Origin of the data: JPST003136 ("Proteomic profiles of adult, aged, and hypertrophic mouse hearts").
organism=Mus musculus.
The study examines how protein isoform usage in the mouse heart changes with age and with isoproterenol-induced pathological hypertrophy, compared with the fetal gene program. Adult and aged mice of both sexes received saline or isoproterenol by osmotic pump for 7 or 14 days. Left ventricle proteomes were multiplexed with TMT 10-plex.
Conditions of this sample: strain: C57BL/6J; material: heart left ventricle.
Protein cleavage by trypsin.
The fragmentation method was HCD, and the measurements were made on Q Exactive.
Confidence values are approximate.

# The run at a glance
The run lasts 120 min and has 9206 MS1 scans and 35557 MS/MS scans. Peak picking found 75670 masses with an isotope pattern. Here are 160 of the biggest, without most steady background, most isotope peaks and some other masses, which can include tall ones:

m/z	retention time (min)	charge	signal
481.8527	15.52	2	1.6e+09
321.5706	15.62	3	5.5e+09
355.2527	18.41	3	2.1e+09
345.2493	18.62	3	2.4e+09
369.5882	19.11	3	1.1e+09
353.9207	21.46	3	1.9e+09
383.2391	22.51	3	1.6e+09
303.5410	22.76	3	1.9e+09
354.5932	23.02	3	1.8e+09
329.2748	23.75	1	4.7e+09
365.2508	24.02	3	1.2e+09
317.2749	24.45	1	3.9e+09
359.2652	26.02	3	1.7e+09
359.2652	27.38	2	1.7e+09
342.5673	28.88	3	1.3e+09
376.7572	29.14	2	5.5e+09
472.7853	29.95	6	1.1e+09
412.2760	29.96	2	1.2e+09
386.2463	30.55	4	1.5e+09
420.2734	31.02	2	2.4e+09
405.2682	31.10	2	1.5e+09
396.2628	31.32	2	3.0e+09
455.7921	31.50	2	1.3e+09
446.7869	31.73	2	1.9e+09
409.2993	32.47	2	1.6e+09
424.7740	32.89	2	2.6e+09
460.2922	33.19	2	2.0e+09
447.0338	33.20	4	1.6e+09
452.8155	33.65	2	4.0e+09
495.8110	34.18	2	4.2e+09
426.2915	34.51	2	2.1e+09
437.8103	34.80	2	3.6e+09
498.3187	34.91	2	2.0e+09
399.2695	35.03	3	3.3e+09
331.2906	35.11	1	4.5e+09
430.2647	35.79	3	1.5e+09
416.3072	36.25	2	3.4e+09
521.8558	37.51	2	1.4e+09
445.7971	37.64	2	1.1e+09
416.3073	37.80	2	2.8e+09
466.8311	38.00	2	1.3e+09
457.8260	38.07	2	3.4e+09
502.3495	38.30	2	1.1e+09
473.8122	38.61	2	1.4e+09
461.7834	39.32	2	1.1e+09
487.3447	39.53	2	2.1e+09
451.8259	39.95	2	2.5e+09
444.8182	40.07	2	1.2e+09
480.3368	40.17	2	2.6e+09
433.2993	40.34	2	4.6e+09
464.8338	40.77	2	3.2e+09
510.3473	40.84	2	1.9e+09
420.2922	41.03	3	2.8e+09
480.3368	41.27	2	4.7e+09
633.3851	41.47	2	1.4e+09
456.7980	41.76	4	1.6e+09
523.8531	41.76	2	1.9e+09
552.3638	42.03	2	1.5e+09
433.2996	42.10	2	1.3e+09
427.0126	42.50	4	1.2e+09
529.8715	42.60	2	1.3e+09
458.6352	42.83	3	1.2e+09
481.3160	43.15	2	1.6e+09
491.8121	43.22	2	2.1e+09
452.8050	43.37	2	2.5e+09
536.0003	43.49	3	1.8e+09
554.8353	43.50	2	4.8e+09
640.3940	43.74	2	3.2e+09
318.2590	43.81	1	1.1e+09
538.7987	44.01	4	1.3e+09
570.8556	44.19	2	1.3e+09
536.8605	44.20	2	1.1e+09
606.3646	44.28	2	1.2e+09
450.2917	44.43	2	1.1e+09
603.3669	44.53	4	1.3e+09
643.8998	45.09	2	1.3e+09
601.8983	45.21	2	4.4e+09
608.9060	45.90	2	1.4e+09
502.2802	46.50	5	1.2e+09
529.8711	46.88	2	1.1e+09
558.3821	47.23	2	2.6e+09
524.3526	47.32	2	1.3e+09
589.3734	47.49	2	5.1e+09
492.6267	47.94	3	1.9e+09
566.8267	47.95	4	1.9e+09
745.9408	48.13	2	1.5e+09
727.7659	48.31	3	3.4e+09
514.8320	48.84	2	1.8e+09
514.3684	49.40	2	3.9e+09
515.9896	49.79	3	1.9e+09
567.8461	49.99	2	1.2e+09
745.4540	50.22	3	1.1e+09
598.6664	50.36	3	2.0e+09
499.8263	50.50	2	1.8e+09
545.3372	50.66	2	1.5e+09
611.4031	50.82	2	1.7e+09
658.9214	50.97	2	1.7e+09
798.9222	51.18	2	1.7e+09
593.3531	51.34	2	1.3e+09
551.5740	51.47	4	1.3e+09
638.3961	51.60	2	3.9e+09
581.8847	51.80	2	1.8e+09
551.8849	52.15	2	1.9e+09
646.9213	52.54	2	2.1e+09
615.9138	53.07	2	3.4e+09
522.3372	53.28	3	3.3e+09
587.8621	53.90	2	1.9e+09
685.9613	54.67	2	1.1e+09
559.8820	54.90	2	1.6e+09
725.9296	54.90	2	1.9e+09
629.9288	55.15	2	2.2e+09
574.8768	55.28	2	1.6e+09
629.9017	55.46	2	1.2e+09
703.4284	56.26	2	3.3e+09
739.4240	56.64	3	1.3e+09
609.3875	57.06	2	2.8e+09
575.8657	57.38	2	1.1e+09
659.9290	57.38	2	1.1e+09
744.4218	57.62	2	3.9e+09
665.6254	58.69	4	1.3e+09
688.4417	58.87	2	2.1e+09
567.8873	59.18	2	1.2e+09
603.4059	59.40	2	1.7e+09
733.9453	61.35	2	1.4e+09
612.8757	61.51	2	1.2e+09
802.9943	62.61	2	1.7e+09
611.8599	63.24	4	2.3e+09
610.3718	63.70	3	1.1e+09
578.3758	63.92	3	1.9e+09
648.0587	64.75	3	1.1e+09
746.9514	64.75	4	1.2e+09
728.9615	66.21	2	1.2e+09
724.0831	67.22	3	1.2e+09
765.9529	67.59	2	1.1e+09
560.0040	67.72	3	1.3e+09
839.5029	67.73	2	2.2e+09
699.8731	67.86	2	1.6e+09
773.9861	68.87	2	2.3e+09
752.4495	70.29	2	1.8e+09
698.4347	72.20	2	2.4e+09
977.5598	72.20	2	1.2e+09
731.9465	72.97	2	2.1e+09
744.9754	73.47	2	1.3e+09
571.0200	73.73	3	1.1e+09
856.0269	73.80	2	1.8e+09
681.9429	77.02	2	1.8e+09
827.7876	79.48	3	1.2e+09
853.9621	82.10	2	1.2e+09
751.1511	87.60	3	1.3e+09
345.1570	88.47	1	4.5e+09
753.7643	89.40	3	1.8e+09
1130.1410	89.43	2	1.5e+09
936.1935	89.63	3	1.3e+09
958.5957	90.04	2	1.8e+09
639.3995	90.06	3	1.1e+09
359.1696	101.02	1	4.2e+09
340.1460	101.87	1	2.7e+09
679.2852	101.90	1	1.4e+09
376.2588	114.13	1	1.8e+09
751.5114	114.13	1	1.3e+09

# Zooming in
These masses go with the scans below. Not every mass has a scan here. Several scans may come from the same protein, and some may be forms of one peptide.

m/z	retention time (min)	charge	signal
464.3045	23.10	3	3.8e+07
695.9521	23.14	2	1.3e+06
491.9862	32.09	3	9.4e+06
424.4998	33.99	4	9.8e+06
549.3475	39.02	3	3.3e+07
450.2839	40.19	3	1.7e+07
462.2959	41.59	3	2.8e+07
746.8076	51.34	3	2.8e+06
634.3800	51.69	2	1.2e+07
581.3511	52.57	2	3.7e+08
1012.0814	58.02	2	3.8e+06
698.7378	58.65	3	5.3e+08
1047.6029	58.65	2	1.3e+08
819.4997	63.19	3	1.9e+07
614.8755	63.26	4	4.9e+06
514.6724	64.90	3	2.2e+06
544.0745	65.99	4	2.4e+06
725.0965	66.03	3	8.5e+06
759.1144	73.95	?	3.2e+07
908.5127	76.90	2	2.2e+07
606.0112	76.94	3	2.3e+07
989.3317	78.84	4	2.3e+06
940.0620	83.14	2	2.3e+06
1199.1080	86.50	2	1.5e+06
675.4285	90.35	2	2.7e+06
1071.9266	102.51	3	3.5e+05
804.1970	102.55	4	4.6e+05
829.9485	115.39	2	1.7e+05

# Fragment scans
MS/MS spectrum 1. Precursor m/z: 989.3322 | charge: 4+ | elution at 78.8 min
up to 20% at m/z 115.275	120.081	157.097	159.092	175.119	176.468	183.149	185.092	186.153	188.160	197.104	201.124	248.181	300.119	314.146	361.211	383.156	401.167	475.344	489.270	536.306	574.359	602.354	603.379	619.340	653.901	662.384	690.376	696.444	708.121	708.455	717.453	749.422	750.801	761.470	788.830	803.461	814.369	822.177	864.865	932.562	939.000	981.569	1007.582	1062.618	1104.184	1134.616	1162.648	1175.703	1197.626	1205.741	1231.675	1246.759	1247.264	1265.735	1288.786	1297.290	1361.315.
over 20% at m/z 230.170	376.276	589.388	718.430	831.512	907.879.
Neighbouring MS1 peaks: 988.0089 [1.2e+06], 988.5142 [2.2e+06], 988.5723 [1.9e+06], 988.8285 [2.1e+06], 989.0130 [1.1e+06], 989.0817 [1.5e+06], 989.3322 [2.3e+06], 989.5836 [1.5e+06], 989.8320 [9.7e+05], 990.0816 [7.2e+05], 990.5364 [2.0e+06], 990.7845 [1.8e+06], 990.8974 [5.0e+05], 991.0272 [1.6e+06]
Call: [TMT6plex]-MQIFVK[TMT6plex]TLTGK[TMT6plex]TITLEVEPSDTIENVK[TMT6plex] isolated at M+3
Probability: 99%
Source protein: Ubiquitin-ribosomal protein eS31 fusion protein (Rps27a, P62983) (or a close relative)
Peak labels: 120.081: immonium F | 157.097: int. PS-CO | 185.092: int. PS | 230.170: cleaved tag | 300.119: int. PSD | 361.211: b(1) | 376.276: y(1) | 401.167: int. PSDT | 475.344: y(2) | 489.270: b(2) | 574.359: a(3) | 589.388: y(3) | 602.354: b(3) | 603.379: b(6) 2+ | 653.901: b(7) 2+ | 718.430: y(4) | 749.422: b(4) | 750.801: b(14) 3+ | 831.512: y(5) | 932.562: y(6) | 1134.616: y(8) | 1205.741: b(6) | 1231.675: y(9) | 1246.759: b(16) 2+ | 1247.264: b(16) 2+ isotope | 1288.786: b(7)-H2O

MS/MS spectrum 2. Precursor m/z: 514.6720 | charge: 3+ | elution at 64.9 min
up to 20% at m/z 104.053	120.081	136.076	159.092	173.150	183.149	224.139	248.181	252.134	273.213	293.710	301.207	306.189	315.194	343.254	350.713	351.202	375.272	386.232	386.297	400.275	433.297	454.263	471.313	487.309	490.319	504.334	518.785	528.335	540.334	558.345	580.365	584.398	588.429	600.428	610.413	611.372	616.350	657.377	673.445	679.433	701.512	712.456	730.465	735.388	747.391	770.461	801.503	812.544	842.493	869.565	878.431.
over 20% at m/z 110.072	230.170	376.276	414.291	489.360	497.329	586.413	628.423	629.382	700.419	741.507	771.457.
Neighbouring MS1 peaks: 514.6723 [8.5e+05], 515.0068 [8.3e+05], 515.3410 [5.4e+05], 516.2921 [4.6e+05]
Call: [TMT6plex]-ALTLIAGSPLK[TMT6plex]
Probability: 99%
Source protein: Cullin-associated NEDD8-dissociated protein 1 (Cand1, Q6ZQ38)
Peak labels: 230.170: cleaved tag | 273.213: a(1) | 293.710: y(3) 2+ | 301.207: b(1) | 376.276: y(1) | 386.297: a(2) | 414.291: b(2) | 489.360: y(2) | 497.329: b(3)-H2O | 586.413: y(3) | 600.428: a(4) | 610.413: b(4)-H2O | 628.423: b(4) | 673.445: y(4) | 712.456: y(5)-H2O | 730.465: y(5) | 741.507: b(5) | 801.503: y(6) | 812.544: b(6) | 869.565: b(7)
Likely co-fragmented peptide: [TMT6plex]-AVASAAAALVLK[TMT6plex] (3+, m/z 515.01): 400.275: b(2) | 471.313: b(3) | 558.345: b(4) | 588.429: y(3) | 629.382: b(5) | 700.419: b(6) | 701.512: y(4) | 771.457: b(7) | 842.493: b(8)

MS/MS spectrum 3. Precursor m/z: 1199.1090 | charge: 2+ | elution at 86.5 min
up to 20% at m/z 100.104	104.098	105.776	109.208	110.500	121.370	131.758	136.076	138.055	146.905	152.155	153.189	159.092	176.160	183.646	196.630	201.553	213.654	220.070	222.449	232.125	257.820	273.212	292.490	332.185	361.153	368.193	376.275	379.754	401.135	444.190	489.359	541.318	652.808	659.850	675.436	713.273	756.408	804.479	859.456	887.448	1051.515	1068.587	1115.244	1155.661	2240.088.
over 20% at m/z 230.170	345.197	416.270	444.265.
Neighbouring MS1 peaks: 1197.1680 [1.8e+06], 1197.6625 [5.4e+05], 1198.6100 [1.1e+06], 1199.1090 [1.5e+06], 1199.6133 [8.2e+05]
Call: [TMT6plex]-DVPASGMYFMTYEWLK[TMT6plex] isolated at M+1
Probability: 99%
Source protein: Mitochondrial carnitine/acylcarnitine carrier protein (Slc25a20, Q9Z2Z6)
Peak labels: 136.076: immonium Y | 159.092: immonium W | 230.170: cleaved tag | 345.197: b(1) | 376.275: y(1) | 416.270: a(2) | 444.190: int. PASGM | 444.265: b(2) | 489.359: y(2) | 541.318: b(3) | 675.436: y(3) | 756.408: b(6) | 804.479: y(4) | 859.456: a(7) | 887.448: b(7) | 1068.587: y(6)

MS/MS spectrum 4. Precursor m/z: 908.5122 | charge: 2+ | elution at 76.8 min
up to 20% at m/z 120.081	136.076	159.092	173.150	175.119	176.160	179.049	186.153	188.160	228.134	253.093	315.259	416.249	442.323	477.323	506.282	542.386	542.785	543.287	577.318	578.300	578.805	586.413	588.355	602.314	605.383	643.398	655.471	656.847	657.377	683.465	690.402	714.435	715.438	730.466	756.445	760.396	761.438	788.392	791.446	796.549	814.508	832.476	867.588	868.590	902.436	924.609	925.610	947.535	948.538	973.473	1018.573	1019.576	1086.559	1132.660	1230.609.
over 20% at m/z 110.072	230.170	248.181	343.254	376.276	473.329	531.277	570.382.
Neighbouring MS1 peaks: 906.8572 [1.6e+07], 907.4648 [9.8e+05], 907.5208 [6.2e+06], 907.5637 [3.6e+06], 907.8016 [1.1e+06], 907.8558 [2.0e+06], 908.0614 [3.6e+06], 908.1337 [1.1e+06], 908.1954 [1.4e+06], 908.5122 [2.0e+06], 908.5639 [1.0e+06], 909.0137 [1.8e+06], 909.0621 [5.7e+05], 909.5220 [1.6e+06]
Call: [TMT6plex]-WDAWNALGSLPK[TMT6plex]
Probability: 99%
Source protein: Enoyl-CoA delta isomerase 2 (Eci2, Q9WUR2)
Peak labels: 159.092: immonium W | 230.170: cleaved tag | 376.276: y(1) | 416.249: b(1) | 473.329: y(2) | 531.277: b(2) | 586.413: y(3) | 602.314: b(3) | 730.466: y(5) | 760.396: a(4) | 788.392: b(4) | 902.436: b(5) | 973.473: b(6) | 1086.559: b(7) | 1230.609: b(9)
Likely co-fragmented peptide: [TMT6plex]-IVQLLAGVADQTK[TMT6plex] (2+, m/z 907.56): 442.323: b(2) | 477.323: y(2) | 570.382: b(3) | 605.383: y(3) | 683.465: b(4) | 791.446: y(5) | 796.549: b(5) | 867.588: b(6) | 924.609: b(7) | 947.535: y(7) | 1018.573: y(8)

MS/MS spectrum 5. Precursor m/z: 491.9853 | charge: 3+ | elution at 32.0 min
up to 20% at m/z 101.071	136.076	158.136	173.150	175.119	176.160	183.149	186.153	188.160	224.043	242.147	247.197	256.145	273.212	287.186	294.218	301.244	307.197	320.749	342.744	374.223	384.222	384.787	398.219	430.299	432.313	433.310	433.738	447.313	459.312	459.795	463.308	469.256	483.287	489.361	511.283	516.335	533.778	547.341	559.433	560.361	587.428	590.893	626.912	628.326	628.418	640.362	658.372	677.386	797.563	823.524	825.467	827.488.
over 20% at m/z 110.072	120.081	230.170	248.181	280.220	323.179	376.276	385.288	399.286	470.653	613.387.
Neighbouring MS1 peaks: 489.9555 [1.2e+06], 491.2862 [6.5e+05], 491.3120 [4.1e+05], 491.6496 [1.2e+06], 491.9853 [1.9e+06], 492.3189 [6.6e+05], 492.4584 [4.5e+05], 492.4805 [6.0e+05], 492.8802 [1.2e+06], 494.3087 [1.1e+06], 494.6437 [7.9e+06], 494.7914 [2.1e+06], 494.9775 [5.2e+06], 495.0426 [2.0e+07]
Call: [TMT6plex]-K[TMT6plex]PIPGM[Oxidation]K[TMT6plex]
Probability: 85%
Next best: none of these (confidence 15%)
Source protein: Small muscular protein (Smpx, Q9DC77)
Peak labels: 230.170: cleaved tag | 294.218: b(1) 2+ | 342.744: b(2) 2+ | 376.276: y(1) | 399.286: b(3) 2+ | 459.312: y(2)-CH4SO | 470.653: precursor-CH4SO 3+ | 516.335: y(3)-CH4SO | 559.433: a(1) | 587.428: b(1) | 613.387: y(4)-CH4SO | 677.386: y(4) | 797.563: b(3) | 823.524: y(6)-CH4SO

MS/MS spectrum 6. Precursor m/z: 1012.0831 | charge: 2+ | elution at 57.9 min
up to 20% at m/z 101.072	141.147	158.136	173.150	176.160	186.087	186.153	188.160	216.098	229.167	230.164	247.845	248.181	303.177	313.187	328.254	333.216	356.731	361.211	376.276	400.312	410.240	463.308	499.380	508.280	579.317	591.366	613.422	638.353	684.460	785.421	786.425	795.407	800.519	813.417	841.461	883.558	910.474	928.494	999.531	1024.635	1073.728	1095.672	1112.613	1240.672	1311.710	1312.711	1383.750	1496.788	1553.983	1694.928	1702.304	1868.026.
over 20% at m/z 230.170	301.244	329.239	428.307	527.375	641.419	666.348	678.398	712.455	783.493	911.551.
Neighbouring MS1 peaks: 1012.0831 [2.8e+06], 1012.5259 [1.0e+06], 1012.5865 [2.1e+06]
Call: [TMT6plex]-VVVNAAQLASYSQSK[TMT6plex]
Probability: 99%
Source protein: Mitochondrial 2-oxoglutarate/malate carrier protein (Slc25a11, Q9CR62)
Peak labels: 101.072: immonium Q | 186.087: int. NA | 216.098: int. SQ | 230.170: cleaved tag | 301.244: a(1) | 313.187: int. VVN | 329.239: b(1) | 376.276: y(1) | 400.312: a(2) | 428.307: b(2) | 463.308: y(2) | 499.380: a(3) | 527.375: b(3) | 591.366: y(3) | 613.422: a(4) | 641.419: b(4) | 678.398: y(4) | 684.460: a(5) | 712.455: b(5) | 783.493: b(6) | 841.461: y(5) | 883.558: a(7) | 910.474: y(6)-H2O | 911.551: b(7) | 928.494: y(6) | 999.531: y(7) | 1024.635: b(8) | 1095.672: b(9) | 1112.613: y(8) | 1240.672: y(9) | 1311.710: y(10) | 1312.711: y(10) isotope | 1496.788: y(12) | 1694.928: y(14)

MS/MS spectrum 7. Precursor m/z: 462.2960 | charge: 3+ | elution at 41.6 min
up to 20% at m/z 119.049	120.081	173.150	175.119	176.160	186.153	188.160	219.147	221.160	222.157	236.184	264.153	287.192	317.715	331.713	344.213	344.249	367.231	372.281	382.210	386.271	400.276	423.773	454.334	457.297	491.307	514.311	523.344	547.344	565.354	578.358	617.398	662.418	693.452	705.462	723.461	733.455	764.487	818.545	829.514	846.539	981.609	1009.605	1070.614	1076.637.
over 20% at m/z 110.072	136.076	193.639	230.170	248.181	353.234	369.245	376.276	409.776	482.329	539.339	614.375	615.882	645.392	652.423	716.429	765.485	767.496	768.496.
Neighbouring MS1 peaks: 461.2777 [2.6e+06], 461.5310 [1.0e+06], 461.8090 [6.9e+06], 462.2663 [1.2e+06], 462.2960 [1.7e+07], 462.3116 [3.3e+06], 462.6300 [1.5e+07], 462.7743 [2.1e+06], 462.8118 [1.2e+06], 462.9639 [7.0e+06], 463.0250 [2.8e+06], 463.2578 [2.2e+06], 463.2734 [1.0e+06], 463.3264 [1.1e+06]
Call: [TMT6plex]-RLYALYK[TMT6plex]
Probability: 95%
Source protein: Enoyl-CoA delta isomerase 2 (Eci2, Q9WUR2)
Peak labels: 136.076: immonium Y | 193.639: b(1) 2+ | 230.170: cleaved tag | 331.713: b(3) 2+ | 367.231: b(4) 2+ | 376.276: y(1) | 386.271: b(1) | 423.773: b(5) 2+ | 482.329: b(2)-NH3 | 539.339: y(2) | 645.392: b(3)-NH3 | 652.423: y(3) | 662.418: b(3) | 705.462: a(4) | 716.429: b(4)-NH3 | 723.461: y(4) | 733.455: b(4) | 818.545: a(5) | 829.514: b(5)-NH3 | 846.539: b(5) | 981.609: a(6) | 1009.605: b(6)

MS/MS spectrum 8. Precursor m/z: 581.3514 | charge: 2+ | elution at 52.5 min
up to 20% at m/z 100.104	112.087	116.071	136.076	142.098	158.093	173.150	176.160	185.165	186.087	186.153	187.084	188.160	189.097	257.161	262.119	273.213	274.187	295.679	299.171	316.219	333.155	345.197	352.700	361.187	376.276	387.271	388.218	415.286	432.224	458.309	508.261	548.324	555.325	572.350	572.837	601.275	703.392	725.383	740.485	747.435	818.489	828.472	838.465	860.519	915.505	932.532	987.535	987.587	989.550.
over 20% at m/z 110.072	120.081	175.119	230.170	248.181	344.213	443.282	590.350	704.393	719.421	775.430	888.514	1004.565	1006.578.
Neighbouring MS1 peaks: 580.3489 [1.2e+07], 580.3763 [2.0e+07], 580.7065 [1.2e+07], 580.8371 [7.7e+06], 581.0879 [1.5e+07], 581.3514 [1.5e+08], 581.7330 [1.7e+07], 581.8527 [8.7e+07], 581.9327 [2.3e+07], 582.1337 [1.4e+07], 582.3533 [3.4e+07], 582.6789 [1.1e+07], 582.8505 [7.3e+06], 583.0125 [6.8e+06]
Call: [TMT6plex]-NVFNALVR
Probability: 99%
Source protein: Mitochondrial 2-oxoglutarate/malate carrier protein (Slc25a11, Q9CR62)
Peak labels: 112.087: immonium R-NH3 | 120.081: immonium F | 158.093: y(1)-NH3 | 175.119: y(1) | 186.087: int. NA | 230.170: cleaved tag | 257.161: y(2)-NH3 | 262.119: int. FN | 274.187: y(2) | 299.171: int. NAL | 316.219: a(1) | 333.155: int. FNA | 344.213: b(1) | 361.187: int. VFN | 387.271: y(3) | 415.286: a(2) | 432.224: int. VFNA | 443.282: b(2) | 458.309: y(4) | 555.325: y(5)-NH3 | 572.350: y(5) | 572.837: precursor-NH3 2+ | 590.350: b(3) | 704.393: b(4) | 719.421: y(6) | 747.435: a(5) | 775.430: b(5) | 818.489: y(7) | 860.519: a(6) | 888.514: b(6) | 987.587: b(7)

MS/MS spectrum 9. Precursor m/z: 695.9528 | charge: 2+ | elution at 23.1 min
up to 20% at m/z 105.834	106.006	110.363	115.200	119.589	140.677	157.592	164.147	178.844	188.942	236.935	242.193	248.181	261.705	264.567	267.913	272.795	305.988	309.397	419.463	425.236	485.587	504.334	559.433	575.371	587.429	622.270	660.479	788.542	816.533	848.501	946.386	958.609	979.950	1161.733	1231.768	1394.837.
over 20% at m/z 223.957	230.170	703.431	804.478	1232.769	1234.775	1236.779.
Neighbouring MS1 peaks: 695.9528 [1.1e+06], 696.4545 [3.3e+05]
Call: [TMT6plex]-K[TMT6plex]TGAAAGK[TMT6plex]
Probability: 98%
Source protein: Histone H1.3 (H1-3, P43277)
Peak labels: 230.170: cleaved tag | 504.334: y(3) | 559.433: a(1) | 575.371: y(4) | 587.429: b(1) | 660.479: a(2) | 703.431: y(6) | 788.542: a(4) | 804.478: y(7) | 816.533: b(4) | 958.609: b(6)

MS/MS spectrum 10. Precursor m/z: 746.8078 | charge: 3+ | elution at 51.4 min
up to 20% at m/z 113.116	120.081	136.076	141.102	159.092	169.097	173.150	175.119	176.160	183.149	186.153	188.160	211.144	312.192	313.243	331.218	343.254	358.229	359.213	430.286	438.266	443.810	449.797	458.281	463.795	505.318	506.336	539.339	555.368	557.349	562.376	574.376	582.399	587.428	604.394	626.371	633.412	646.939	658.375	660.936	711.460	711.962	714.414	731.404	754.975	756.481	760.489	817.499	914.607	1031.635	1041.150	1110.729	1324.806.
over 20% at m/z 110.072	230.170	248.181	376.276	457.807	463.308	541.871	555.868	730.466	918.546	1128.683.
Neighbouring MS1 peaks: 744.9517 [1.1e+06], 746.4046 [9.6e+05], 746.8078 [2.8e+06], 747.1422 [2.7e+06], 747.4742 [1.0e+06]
Call: [TMT6plex]-EVVK[TMT6plex]PVPITSPAVSK[TMT6plex]
Probability: 99%
Source protein: PDZ and LIM domain protein 5 (Pdlim5, Q8CI51)
Peak labels: 141.102: int. PA-CO | 169.097: int. PA | 183.149: int. PI-CO | 211.144: int. PI | 230.170: cleaved tag | 312.192: int. PIT | 331.218: a(1) | 359.213: b(1) | 376.276: y(1) | 430.286: a(2) | 457.807: b(4) 2+ | 458.281: b(2) | 463.308: y(2) | 506.336: b(5) 2+ | 539.339: b(3)-H2O | 555.868: b(6) 2+ | 557.349: b(3) | 562.376: y(3) | 604.394: b(7) 2+ | 633.412: y(4) | 660.936: b(8) 2+ | 711.460: b(9) 2+ | 711.962: b(9) 2+ isotope | 730.466: y(5) | 754.975: b(10) 2+ | 817.499: y(6) | 914.607: b(4) | 918.546: y(7) | 1031.635: y(8) | 1110.729: b(6) | 1128.683: y(9) | 1324.806: y(11)

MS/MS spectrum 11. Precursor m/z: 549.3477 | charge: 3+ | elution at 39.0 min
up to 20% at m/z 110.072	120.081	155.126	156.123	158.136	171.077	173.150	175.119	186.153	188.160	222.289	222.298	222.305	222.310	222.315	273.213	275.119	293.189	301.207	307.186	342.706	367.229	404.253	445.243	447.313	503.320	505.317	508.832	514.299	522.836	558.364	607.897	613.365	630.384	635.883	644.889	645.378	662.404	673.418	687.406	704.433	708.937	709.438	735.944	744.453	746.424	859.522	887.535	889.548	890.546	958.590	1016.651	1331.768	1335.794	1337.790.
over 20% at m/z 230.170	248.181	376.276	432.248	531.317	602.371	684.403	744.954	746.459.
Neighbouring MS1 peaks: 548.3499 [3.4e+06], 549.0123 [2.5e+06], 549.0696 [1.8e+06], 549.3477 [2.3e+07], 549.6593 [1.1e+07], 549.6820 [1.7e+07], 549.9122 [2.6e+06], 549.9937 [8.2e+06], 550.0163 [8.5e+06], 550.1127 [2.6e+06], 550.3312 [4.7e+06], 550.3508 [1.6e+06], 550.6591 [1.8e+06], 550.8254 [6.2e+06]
Call: [TMT6plex]-AMVVGK[TMT6plex]PEK[TMT6plex]
Probability: 99%
Source protein: Haloacid dehalogenase-like hydrolase domain-containing protein 2 (Hdhd2, Q3UGR5)
Peak labels: 230.170: cleaved tag | 273.213: a(1) | 301.207: b(1) | 376.276: y(1) | 404.253: a(2) | 432.248: b(2) | 503.320: a(3) | 505.317: y(2) | 508.832: y(5) 2+ | 522.836: b(6) 2+ | 531.317: b(3) | 558.364: y(6) 2+ | 602.371: y(3) | 607.897: y(7) 2+ | 630.384: b(4) | 635.883: b(8) 2+ | 673.418: y(8) 2+ | 687.406: b(5) | 1016.651: y(5)

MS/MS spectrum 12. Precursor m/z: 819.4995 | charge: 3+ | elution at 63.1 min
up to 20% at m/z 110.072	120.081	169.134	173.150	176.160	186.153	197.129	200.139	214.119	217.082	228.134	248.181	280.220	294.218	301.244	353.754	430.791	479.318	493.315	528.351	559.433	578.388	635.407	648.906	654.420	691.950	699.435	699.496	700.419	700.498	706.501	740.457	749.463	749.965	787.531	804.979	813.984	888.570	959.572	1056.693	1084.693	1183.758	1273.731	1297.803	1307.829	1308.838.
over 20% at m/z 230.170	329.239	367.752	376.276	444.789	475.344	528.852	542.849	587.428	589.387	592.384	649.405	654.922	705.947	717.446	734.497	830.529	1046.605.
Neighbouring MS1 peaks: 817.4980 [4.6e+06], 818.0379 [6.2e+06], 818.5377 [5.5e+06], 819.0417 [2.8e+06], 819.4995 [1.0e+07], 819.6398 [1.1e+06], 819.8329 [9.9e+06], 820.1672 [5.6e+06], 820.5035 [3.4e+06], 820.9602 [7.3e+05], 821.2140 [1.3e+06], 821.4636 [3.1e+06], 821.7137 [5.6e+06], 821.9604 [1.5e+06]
Call: [TMT6plex]-K[TMT6plex]FPGPVVNLSEIQNVK[TMT6plex]
Probability: 99%
Source protein: Small muscular protein (Smpx, Q9DC77)
Peak labels: 120.081: immonium F | 169.134: int. PV-CO | 197.129: int. PV | 200.139: int. NL-CO | 214.119: int. VN | 217.082: int. SE | 228.134: int. NL | 230.170: cleaved tag | 294.218: b(1) 2+ | 367.752: b(2) 2+ | 376.276: y(1) | 444.789: b(4) 2+ | 475.344: y(2) | 493.315: b(5) 2+ | 542.849: b(6) 2+ | 559.433: a(1) | 587.428: b(1) | 589.387: y(3) | 592.384: b(7) 2+ | 649.405: b(8) 2+ | 699.435: y(4)-H2O | 700.419: y(4)-NH3 | 705.947: b(9) 2+ | 706.501: a(2) | 717.446: y(4) | 734.497: b(2) | 740.457: b(10)-H2O 2+ | 749.463: b(10) 2+ | 749.965: b(10) 2+ isotope | 804.979: b(11)-H2O 2+ | 813.984: b(11) 2+ | 830.529: y(5) | 888.570: b(4) | 959.572: y(6) | 1046.605: y(7) | 1056.693: a(6) | 1084.693: b(6) | 1183.758: b(7) | 1273.731: y(9) | 1297.803: b(8)

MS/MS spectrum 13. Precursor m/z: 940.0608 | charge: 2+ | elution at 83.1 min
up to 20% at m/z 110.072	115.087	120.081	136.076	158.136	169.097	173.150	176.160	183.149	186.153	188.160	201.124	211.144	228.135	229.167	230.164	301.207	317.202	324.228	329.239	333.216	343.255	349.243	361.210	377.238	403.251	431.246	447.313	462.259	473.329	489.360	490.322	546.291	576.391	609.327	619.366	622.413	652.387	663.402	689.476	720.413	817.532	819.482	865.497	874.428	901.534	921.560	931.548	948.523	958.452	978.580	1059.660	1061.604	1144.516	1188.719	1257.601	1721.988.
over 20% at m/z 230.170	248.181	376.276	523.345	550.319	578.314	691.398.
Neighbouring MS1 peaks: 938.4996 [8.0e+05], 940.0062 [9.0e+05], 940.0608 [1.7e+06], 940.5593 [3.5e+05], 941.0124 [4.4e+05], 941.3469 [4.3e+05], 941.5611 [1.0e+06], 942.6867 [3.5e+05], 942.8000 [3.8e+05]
Call: [TMT6plex]-SNFLPLLNVEFK[TMT6plex]
Probability: 99%
Source protein: DENN domain-containing protein 4C (Dennd4c, A6H8H2)
Peak labels: 120.081: immonium F | 230.170: cleaved tag | 317.202: b(1) | 324.228: int. LPL | 376.276: y(1) | 403.251: a(2) | 431.246: b(2) | 523.345: y(2) | 550.319: a(3) | 578.314: b(3) | 652.387: y(3) | 663.402: a(4) | 691.398: b(4) | 865.497: y(5) | 901.534: b(6) | 931.548: precursor-NH3 2+ | 978.580: y(6) | 1188.719: y(8)

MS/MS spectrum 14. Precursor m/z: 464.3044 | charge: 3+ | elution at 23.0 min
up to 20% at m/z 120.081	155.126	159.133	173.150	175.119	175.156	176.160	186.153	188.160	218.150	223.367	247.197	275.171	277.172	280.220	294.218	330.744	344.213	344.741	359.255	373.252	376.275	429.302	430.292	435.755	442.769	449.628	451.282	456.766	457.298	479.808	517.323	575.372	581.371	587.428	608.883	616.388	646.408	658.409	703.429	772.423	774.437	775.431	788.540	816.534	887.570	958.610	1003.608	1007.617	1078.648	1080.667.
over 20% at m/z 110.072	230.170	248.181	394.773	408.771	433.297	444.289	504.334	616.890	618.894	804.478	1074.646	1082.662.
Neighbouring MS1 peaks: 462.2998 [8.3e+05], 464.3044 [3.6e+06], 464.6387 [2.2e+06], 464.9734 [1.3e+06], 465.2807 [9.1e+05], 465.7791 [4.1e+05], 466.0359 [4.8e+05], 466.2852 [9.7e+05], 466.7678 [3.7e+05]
The same neutral mass as scan 9, at another charge and at about the same time. Shared peaks include scan 9's b(1), b(4), b(6), y(3), y(4), y(6) and y(7).
Call: [TMT6plex]-K[TMT6plex]TGAAAGK[TMT6plex]
Probability: 99%
Source protein: Histone H1.3 (H1-3, P43277)
Peak labels: 230.170: cleaved tag | 294.218: b(1) 2+ | 344.741: b(2) 2+ | 373.252: b(3) 2+ | 376.275: y(1) | 408.771: b(4) 2+ | 433.297: y(2) | 444.289: b(5) 2+ | 479.808: b(6) 2+ | 504.334: y(3) | 575.372: y(4) | 587.428: b(1) | 646.408: y(5) | 703.429: y(6) | 788.540: a(4) | 804.478: y(7) | 816.534: b(4) | 887.570: b(5) | 958.610: b(6)

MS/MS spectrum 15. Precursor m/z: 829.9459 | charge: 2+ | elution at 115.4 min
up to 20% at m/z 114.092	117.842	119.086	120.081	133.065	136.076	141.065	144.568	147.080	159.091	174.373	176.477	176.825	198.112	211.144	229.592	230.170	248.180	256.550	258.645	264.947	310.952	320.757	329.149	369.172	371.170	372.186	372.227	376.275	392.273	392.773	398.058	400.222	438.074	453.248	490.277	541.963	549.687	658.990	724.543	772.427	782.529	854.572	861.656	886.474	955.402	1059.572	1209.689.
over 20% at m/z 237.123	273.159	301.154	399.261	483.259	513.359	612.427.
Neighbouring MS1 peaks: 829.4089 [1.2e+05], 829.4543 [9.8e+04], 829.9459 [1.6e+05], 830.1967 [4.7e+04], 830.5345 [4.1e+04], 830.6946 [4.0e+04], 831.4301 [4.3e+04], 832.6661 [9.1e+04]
Call: no reliable match

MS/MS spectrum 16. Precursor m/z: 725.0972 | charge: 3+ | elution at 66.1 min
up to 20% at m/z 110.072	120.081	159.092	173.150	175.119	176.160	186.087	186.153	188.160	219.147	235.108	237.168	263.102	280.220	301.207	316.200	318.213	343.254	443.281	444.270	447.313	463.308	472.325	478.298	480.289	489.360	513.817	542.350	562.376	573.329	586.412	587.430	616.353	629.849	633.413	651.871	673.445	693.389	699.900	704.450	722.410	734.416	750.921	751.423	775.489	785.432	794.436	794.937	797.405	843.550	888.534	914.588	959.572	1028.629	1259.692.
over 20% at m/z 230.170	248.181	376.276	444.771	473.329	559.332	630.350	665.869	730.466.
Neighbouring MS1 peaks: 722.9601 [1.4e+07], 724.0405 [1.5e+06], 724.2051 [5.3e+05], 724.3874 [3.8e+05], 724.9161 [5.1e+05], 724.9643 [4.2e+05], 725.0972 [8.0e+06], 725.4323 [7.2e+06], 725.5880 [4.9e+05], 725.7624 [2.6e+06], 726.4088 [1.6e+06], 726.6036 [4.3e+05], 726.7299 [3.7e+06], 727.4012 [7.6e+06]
Compared with scan 4, the neutral mass is about 357.26 Da heavier. Shared peaks include that scan's y(1), y(2), y(3) and y(5). Shifted by that mass: that scan's b(2) to 888.534 (b(3) here), b(3) to 959.572 (b(4) here), b(5) to 1259.692 (b(6) here).
Call: [TMT6plex]-K[TMT6plex]WDAWNALGSLPK[TMT6plex]
Probability: 99%
Source protein: Enoyl-CoA delta isomerase 2 (Eci2, Q9WUR2)
Peak labels: 159.092: immonium W | 186.087: int. NA | 230.170: cleaved tag | 237.168: y(2) 2+ | 376.276: y(1) | 444.771: b(3) 2+ | 473.329: y(2) | 480.289: b(4) 2+ | 573.329: b(5) 2+ | 586.412: y(3) | 587.430: b(1) | 630.350: b(6) 2+ | 665.869: b(7) 2+ | 673.445: y(4) | 722.410: b(8) 2+ | 730.466: y(5) | 750.921: b(9) 2+ | 751.423: b(9) 2+ isotope | 785.432: b(10)-H2O 2+ | 794.436: b(10) 2+ | 794.937: b(10) 2+ isotope | 843.550: y(6) | 888.534: b(3) | 914.588: y(7) | 959.572: b(4) | 1028.629: y(8) | 1259.692: b(6)

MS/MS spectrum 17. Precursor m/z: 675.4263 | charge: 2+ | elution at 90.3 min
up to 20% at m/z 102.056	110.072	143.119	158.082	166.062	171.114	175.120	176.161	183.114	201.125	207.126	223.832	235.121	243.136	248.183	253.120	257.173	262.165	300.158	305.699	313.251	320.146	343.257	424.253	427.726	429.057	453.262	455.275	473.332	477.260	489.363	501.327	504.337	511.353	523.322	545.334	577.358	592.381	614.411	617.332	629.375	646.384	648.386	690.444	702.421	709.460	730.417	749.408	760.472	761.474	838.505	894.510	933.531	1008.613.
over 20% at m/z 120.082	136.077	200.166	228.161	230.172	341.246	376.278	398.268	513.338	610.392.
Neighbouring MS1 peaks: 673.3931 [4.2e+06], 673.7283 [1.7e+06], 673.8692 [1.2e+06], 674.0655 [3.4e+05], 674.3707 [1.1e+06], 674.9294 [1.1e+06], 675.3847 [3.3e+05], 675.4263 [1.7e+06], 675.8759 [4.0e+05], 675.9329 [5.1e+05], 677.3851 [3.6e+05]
Call: none found

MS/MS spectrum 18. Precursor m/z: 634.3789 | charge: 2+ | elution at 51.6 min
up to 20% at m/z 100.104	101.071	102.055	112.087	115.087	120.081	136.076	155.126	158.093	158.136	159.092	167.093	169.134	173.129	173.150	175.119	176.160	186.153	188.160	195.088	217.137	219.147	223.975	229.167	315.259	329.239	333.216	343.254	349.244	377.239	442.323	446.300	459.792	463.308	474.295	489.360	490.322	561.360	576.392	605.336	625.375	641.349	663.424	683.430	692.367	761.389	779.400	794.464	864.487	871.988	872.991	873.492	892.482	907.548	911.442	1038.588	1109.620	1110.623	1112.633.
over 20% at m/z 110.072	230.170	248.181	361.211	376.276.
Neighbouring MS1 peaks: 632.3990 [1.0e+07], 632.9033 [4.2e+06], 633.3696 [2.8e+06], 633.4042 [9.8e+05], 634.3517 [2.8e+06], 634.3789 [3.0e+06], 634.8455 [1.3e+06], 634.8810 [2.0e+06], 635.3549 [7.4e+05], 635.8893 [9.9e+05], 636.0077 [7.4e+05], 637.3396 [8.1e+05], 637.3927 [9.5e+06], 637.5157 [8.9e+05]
Call: [TMT6plex]-MLMSSIK[TMT6plex]
Probability: 99%
Source protein: Inositol monophosphatase 1 (Impa1, O55023)
Peak labels: 230.170: cleaved tag | 333.216: a(1) | 361.211: b(1) | 376.276: y(1) | 446.300: a(2) | 474.295: b(2) | 489.360: y(2) | 576.392: y(3) | 605.336: b(3) | 625.375: precursor-H2O 2+ | 663.424: y(4) | 692.367: b(4) | 761.389: b(5)-H2O | 779.400: b(5) | 794.464: y(5) | 864.487: a(6) | 892.482: b(6) | 907.548: y(6)

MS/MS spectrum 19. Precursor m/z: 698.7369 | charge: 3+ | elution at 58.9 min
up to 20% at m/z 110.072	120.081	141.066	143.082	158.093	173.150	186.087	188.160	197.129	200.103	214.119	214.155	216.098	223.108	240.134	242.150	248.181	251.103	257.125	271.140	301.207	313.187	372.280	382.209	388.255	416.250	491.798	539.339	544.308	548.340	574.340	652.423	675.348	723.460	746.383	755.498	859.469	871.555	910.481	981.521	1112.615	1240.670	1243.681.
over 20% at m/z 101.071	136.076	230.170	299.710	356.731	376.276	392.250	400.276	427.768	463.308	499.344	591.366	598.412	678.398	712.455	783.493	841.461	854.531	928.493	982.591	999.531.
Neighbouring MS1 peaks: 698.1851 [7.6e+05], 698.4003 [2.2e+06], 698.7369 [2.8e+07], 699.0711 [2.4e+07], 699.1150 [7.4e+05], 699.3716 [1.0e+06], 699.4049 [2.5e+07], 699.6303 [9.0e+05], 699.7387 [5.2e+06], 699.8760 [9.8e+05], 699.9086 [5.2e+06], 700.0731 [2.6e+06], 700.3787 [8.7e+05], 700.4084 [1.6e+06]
Compared with scan 6, this peptide measures about 71.04 Da heavier. The peaks in common include scan 6's y(2), y(3), y(4), y(5), y(6), y(7), y(8) and y(9). Shifted by that mass: that scan's b(1) to 400.276 (b(2) here), b(2) to 499.344 (b(3) here), b(3) to 598.412 (b(4) here), b(4) to 712.455 (b(5) here), b(5) to 783.493 (b(6) here).
Call: [TMT6plex]-AVVVNAAQLASYSQSK[TMT6plex]
Probability: 99%
Source protein: Mitochondrial 2-oxoglutarate/malate carrier protein (Slc25a11, Q9CR62)
Peak labels: 101.071: immonium Q | 136.076: immonium Y | 143.082: int. AA | 158.093: int. NA-CO | 186.087: int. NA | 200.103: int. AQ | 214.119: int. VN | 214.155: int. QL-CO | 216.098: int. SQ | 223.108: int. SY-CO | 230.170: cleaved tag | 242.150: int. QL | 251.103: int. SY | 257.125: int. NAA | 271.140: int. AAQ | 301.207: b(1) | 313.187: int. VVN | 372.280: a(2) | 376.276: y(1) | 400.276: b(2) | 463.308: y(2) | 499.344: b(3) | 574.340: y(3)-NH3 | 591.366: y(3) | 598.412: b(4) | 678.398: y(4) | 712.455: b(5) | 755.498: a(6) | 783.493: b(6) | 841.461: y(5) | 854.531: b(7) | 910.481: y(6)-H2O | 928.493: y(6) | 981.521: y(7)-H2O | 982.591: b(8) | 999.531: y(7) | 1112.615: y(8) | 1240.670: y(9)

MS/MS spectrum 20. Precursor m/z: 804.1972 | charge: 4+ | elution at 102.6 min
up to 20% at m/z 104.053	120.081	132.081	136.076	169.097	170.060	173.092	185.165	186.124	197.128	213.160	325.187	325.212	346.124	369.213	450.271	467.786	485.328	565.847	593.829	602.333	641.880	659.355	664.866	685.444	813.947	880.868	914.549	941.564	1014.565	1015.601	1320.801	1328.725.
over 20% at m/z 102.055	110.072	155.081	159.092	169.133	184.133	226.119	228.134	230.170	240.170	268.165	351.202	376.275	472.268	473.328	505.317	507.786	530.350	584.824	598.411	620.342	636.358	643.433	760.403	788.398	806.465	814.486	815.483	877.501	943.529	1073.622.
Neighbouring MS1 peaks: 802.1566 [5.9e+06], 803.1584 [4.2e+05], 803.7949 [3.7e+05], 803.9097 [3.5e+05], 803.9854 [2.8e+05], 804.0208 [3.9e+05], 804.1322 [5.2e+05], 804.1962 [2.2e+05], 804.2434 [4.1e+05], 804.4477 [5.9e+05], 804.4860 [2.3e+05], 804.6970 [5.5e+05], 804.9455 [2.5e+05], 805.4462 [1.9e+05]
Call: [TMT6plex]-GVVISEEAATAAIQGAVAMAAPVAGLMEK[TMT6plex]
Probability: 90%
Source protein: (E3-independent) E2 ubiquitin-conjugating enzyme UBE2O (Ube2o, Q6ZPJ3)
Peak labels: 102.055: immonium E | 104.053: immonium M | 228.134: int. GAV | 230.170: cleaved tag | 268.165: int. APV | 325.187: int. PVAG | 346.124: int. SEE | 376.275: y(1) | 485.328: b(3) | 505.317: y(2) | 598.411: b(4) | 636.358: y(3) | 664.866: y(11)-H2O 2+ | 685.444: b(5) | 806.465: y(5) | 813.947: y(15)-H2O 2+ | 814.486: b(6) | 877.501: y(6) | 943.529: b(7) | 1014.565: b(8) | 1073.622: y(8) | 1328.725: b(12)

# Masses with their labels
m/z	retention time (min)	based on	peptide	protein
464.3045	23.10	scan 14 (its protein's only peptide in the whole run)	[TMT6plex]-K[TMT6plex]TGAAAGK[TMT6plex]	H1-3 (rests on one peptide)
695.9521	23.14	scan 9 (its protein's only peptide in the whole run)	[TMT6plex]-K[TMT6plex]TGAAAGK[TMT6plex]	H1-3 (rests on one peptide)
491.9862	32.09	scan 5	[TMT6plex]-K[TMT6plex]PIPGM[Oxidation]K[TMT6plex]	Smpx
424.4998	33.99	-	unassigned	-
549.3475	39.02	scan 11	[TMT6plex]-AMVVGK[TMT6plex]PEK[TMT6plex]	Hdhd2
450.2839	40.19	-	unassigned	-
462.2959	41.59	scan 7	[TMT6plex]-RLYALYK[TMT6plex]	Eci2
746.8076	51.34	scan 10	[TMT6plex]-EVVK[TMT6plex]PVPITSPAVSK[TMT6plex]	Pdlim5
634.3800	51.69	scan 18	[TMT6plex]-MLMSSIK[TMT6plex]	Impa1
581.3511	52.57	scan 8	[TMT6plex]-NVFNALVR	Slc25a11
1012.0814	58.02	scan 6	[TMT6plex]-VVVNAAQLASYSQSK[TMT6plex]	Slc25a11
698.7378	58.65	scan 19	[TMT6plex]-AVVVNAAQLASYSQSK[TMT6plex]	Slc25a11
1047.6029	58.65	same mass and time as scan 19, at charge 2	[TMT6plex]-AVVVNAAQLASYSQSK[TMT6plex]	Slc25a11
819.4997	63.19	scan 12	[TMT6plex]-K[TMT6plex]FPGPVVNLSEIQNVK[TMT6plex]	Smpx
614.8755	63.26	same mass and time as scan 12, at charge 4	[TMT6plex]-K[TMT6plex]FPGPVVNLSEIQNVK[TMT6plex]	Smpx
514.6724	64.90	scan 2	[TMT6plex]-ALTLIAGSPLK[TMT6plex]	Cand1
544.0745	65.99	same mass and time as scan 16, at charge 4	[TMT6plex]-K[TMT6plex]WDAWNALGSLPK[TMT6plex]	Eci2
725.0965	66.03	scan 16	[TMT6plex]-K[TMT6plex]WDAWNALGSLPK[TMT6plex]	Eci2
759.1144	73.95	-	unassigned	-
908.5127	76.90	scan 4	[TMT6plex]-WDAWNALGSLPK[TMT6plex]	Eci2
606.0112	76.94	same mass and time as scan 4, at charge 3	[TMT6plex]-WDAWNALGSLPK[TMT6plex]	Eci2
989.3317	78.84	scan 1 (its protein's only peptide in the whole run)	[TMT6plex]-MQIFVK[TMT6plex]TLTGK[TMT6plex]TITLEVEPSDTIENVK[TMT6plex] isolated at M+3	Rps27a (or a close relative) (rests on one peptide)
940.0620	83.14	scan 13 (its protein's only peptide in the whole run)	[TMT6plex]-SNFLPLLNVEFK[TMT6plex]	Dennd4c (rests on one peptide)
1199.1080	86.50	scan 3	[TMT6plex]-DVPASGMYFMTYEWLK[TMT6plex] isolated at M+1	Slc25a20
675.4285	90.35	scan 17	unassigned	-
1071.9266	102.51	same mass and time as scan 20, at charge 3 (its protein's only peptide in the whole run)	[TMT6plex]-GVVISEEAATAAIQGAVAMAAPVAGLMEK[TMT6plex]	Ube2o (rests on one peptide)
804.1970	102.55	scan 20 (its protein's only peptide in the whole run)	[TMT6plex]-GVVISEEAATAAIQGAVAMAAPVAGLMEK[TMT6plex]	Ube2o (rests on one peptide)
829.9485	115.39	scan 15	unassigned	-

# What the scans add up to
- Scans 4, 7 and 16: 3 peptides of Enoyl-CoA delta isomerase 2 (Eci2, Q9WUR2). These scans cover residues 62-68 and 90-102 of its 391 residues.
- Scans 5 and 12: 2 peptides of Small muscular protein (Smpx, Q9DC77). These scans cover residues 52-74 of its 85 residues.
- Scans 6, 8 and 19: 3 peptides of Mitochondrial 2-oxoglutarate/malate carrier protein (Slc25a11, Q9CR62). These scans cover residues 163-170 and 191-206 of its 314 residues.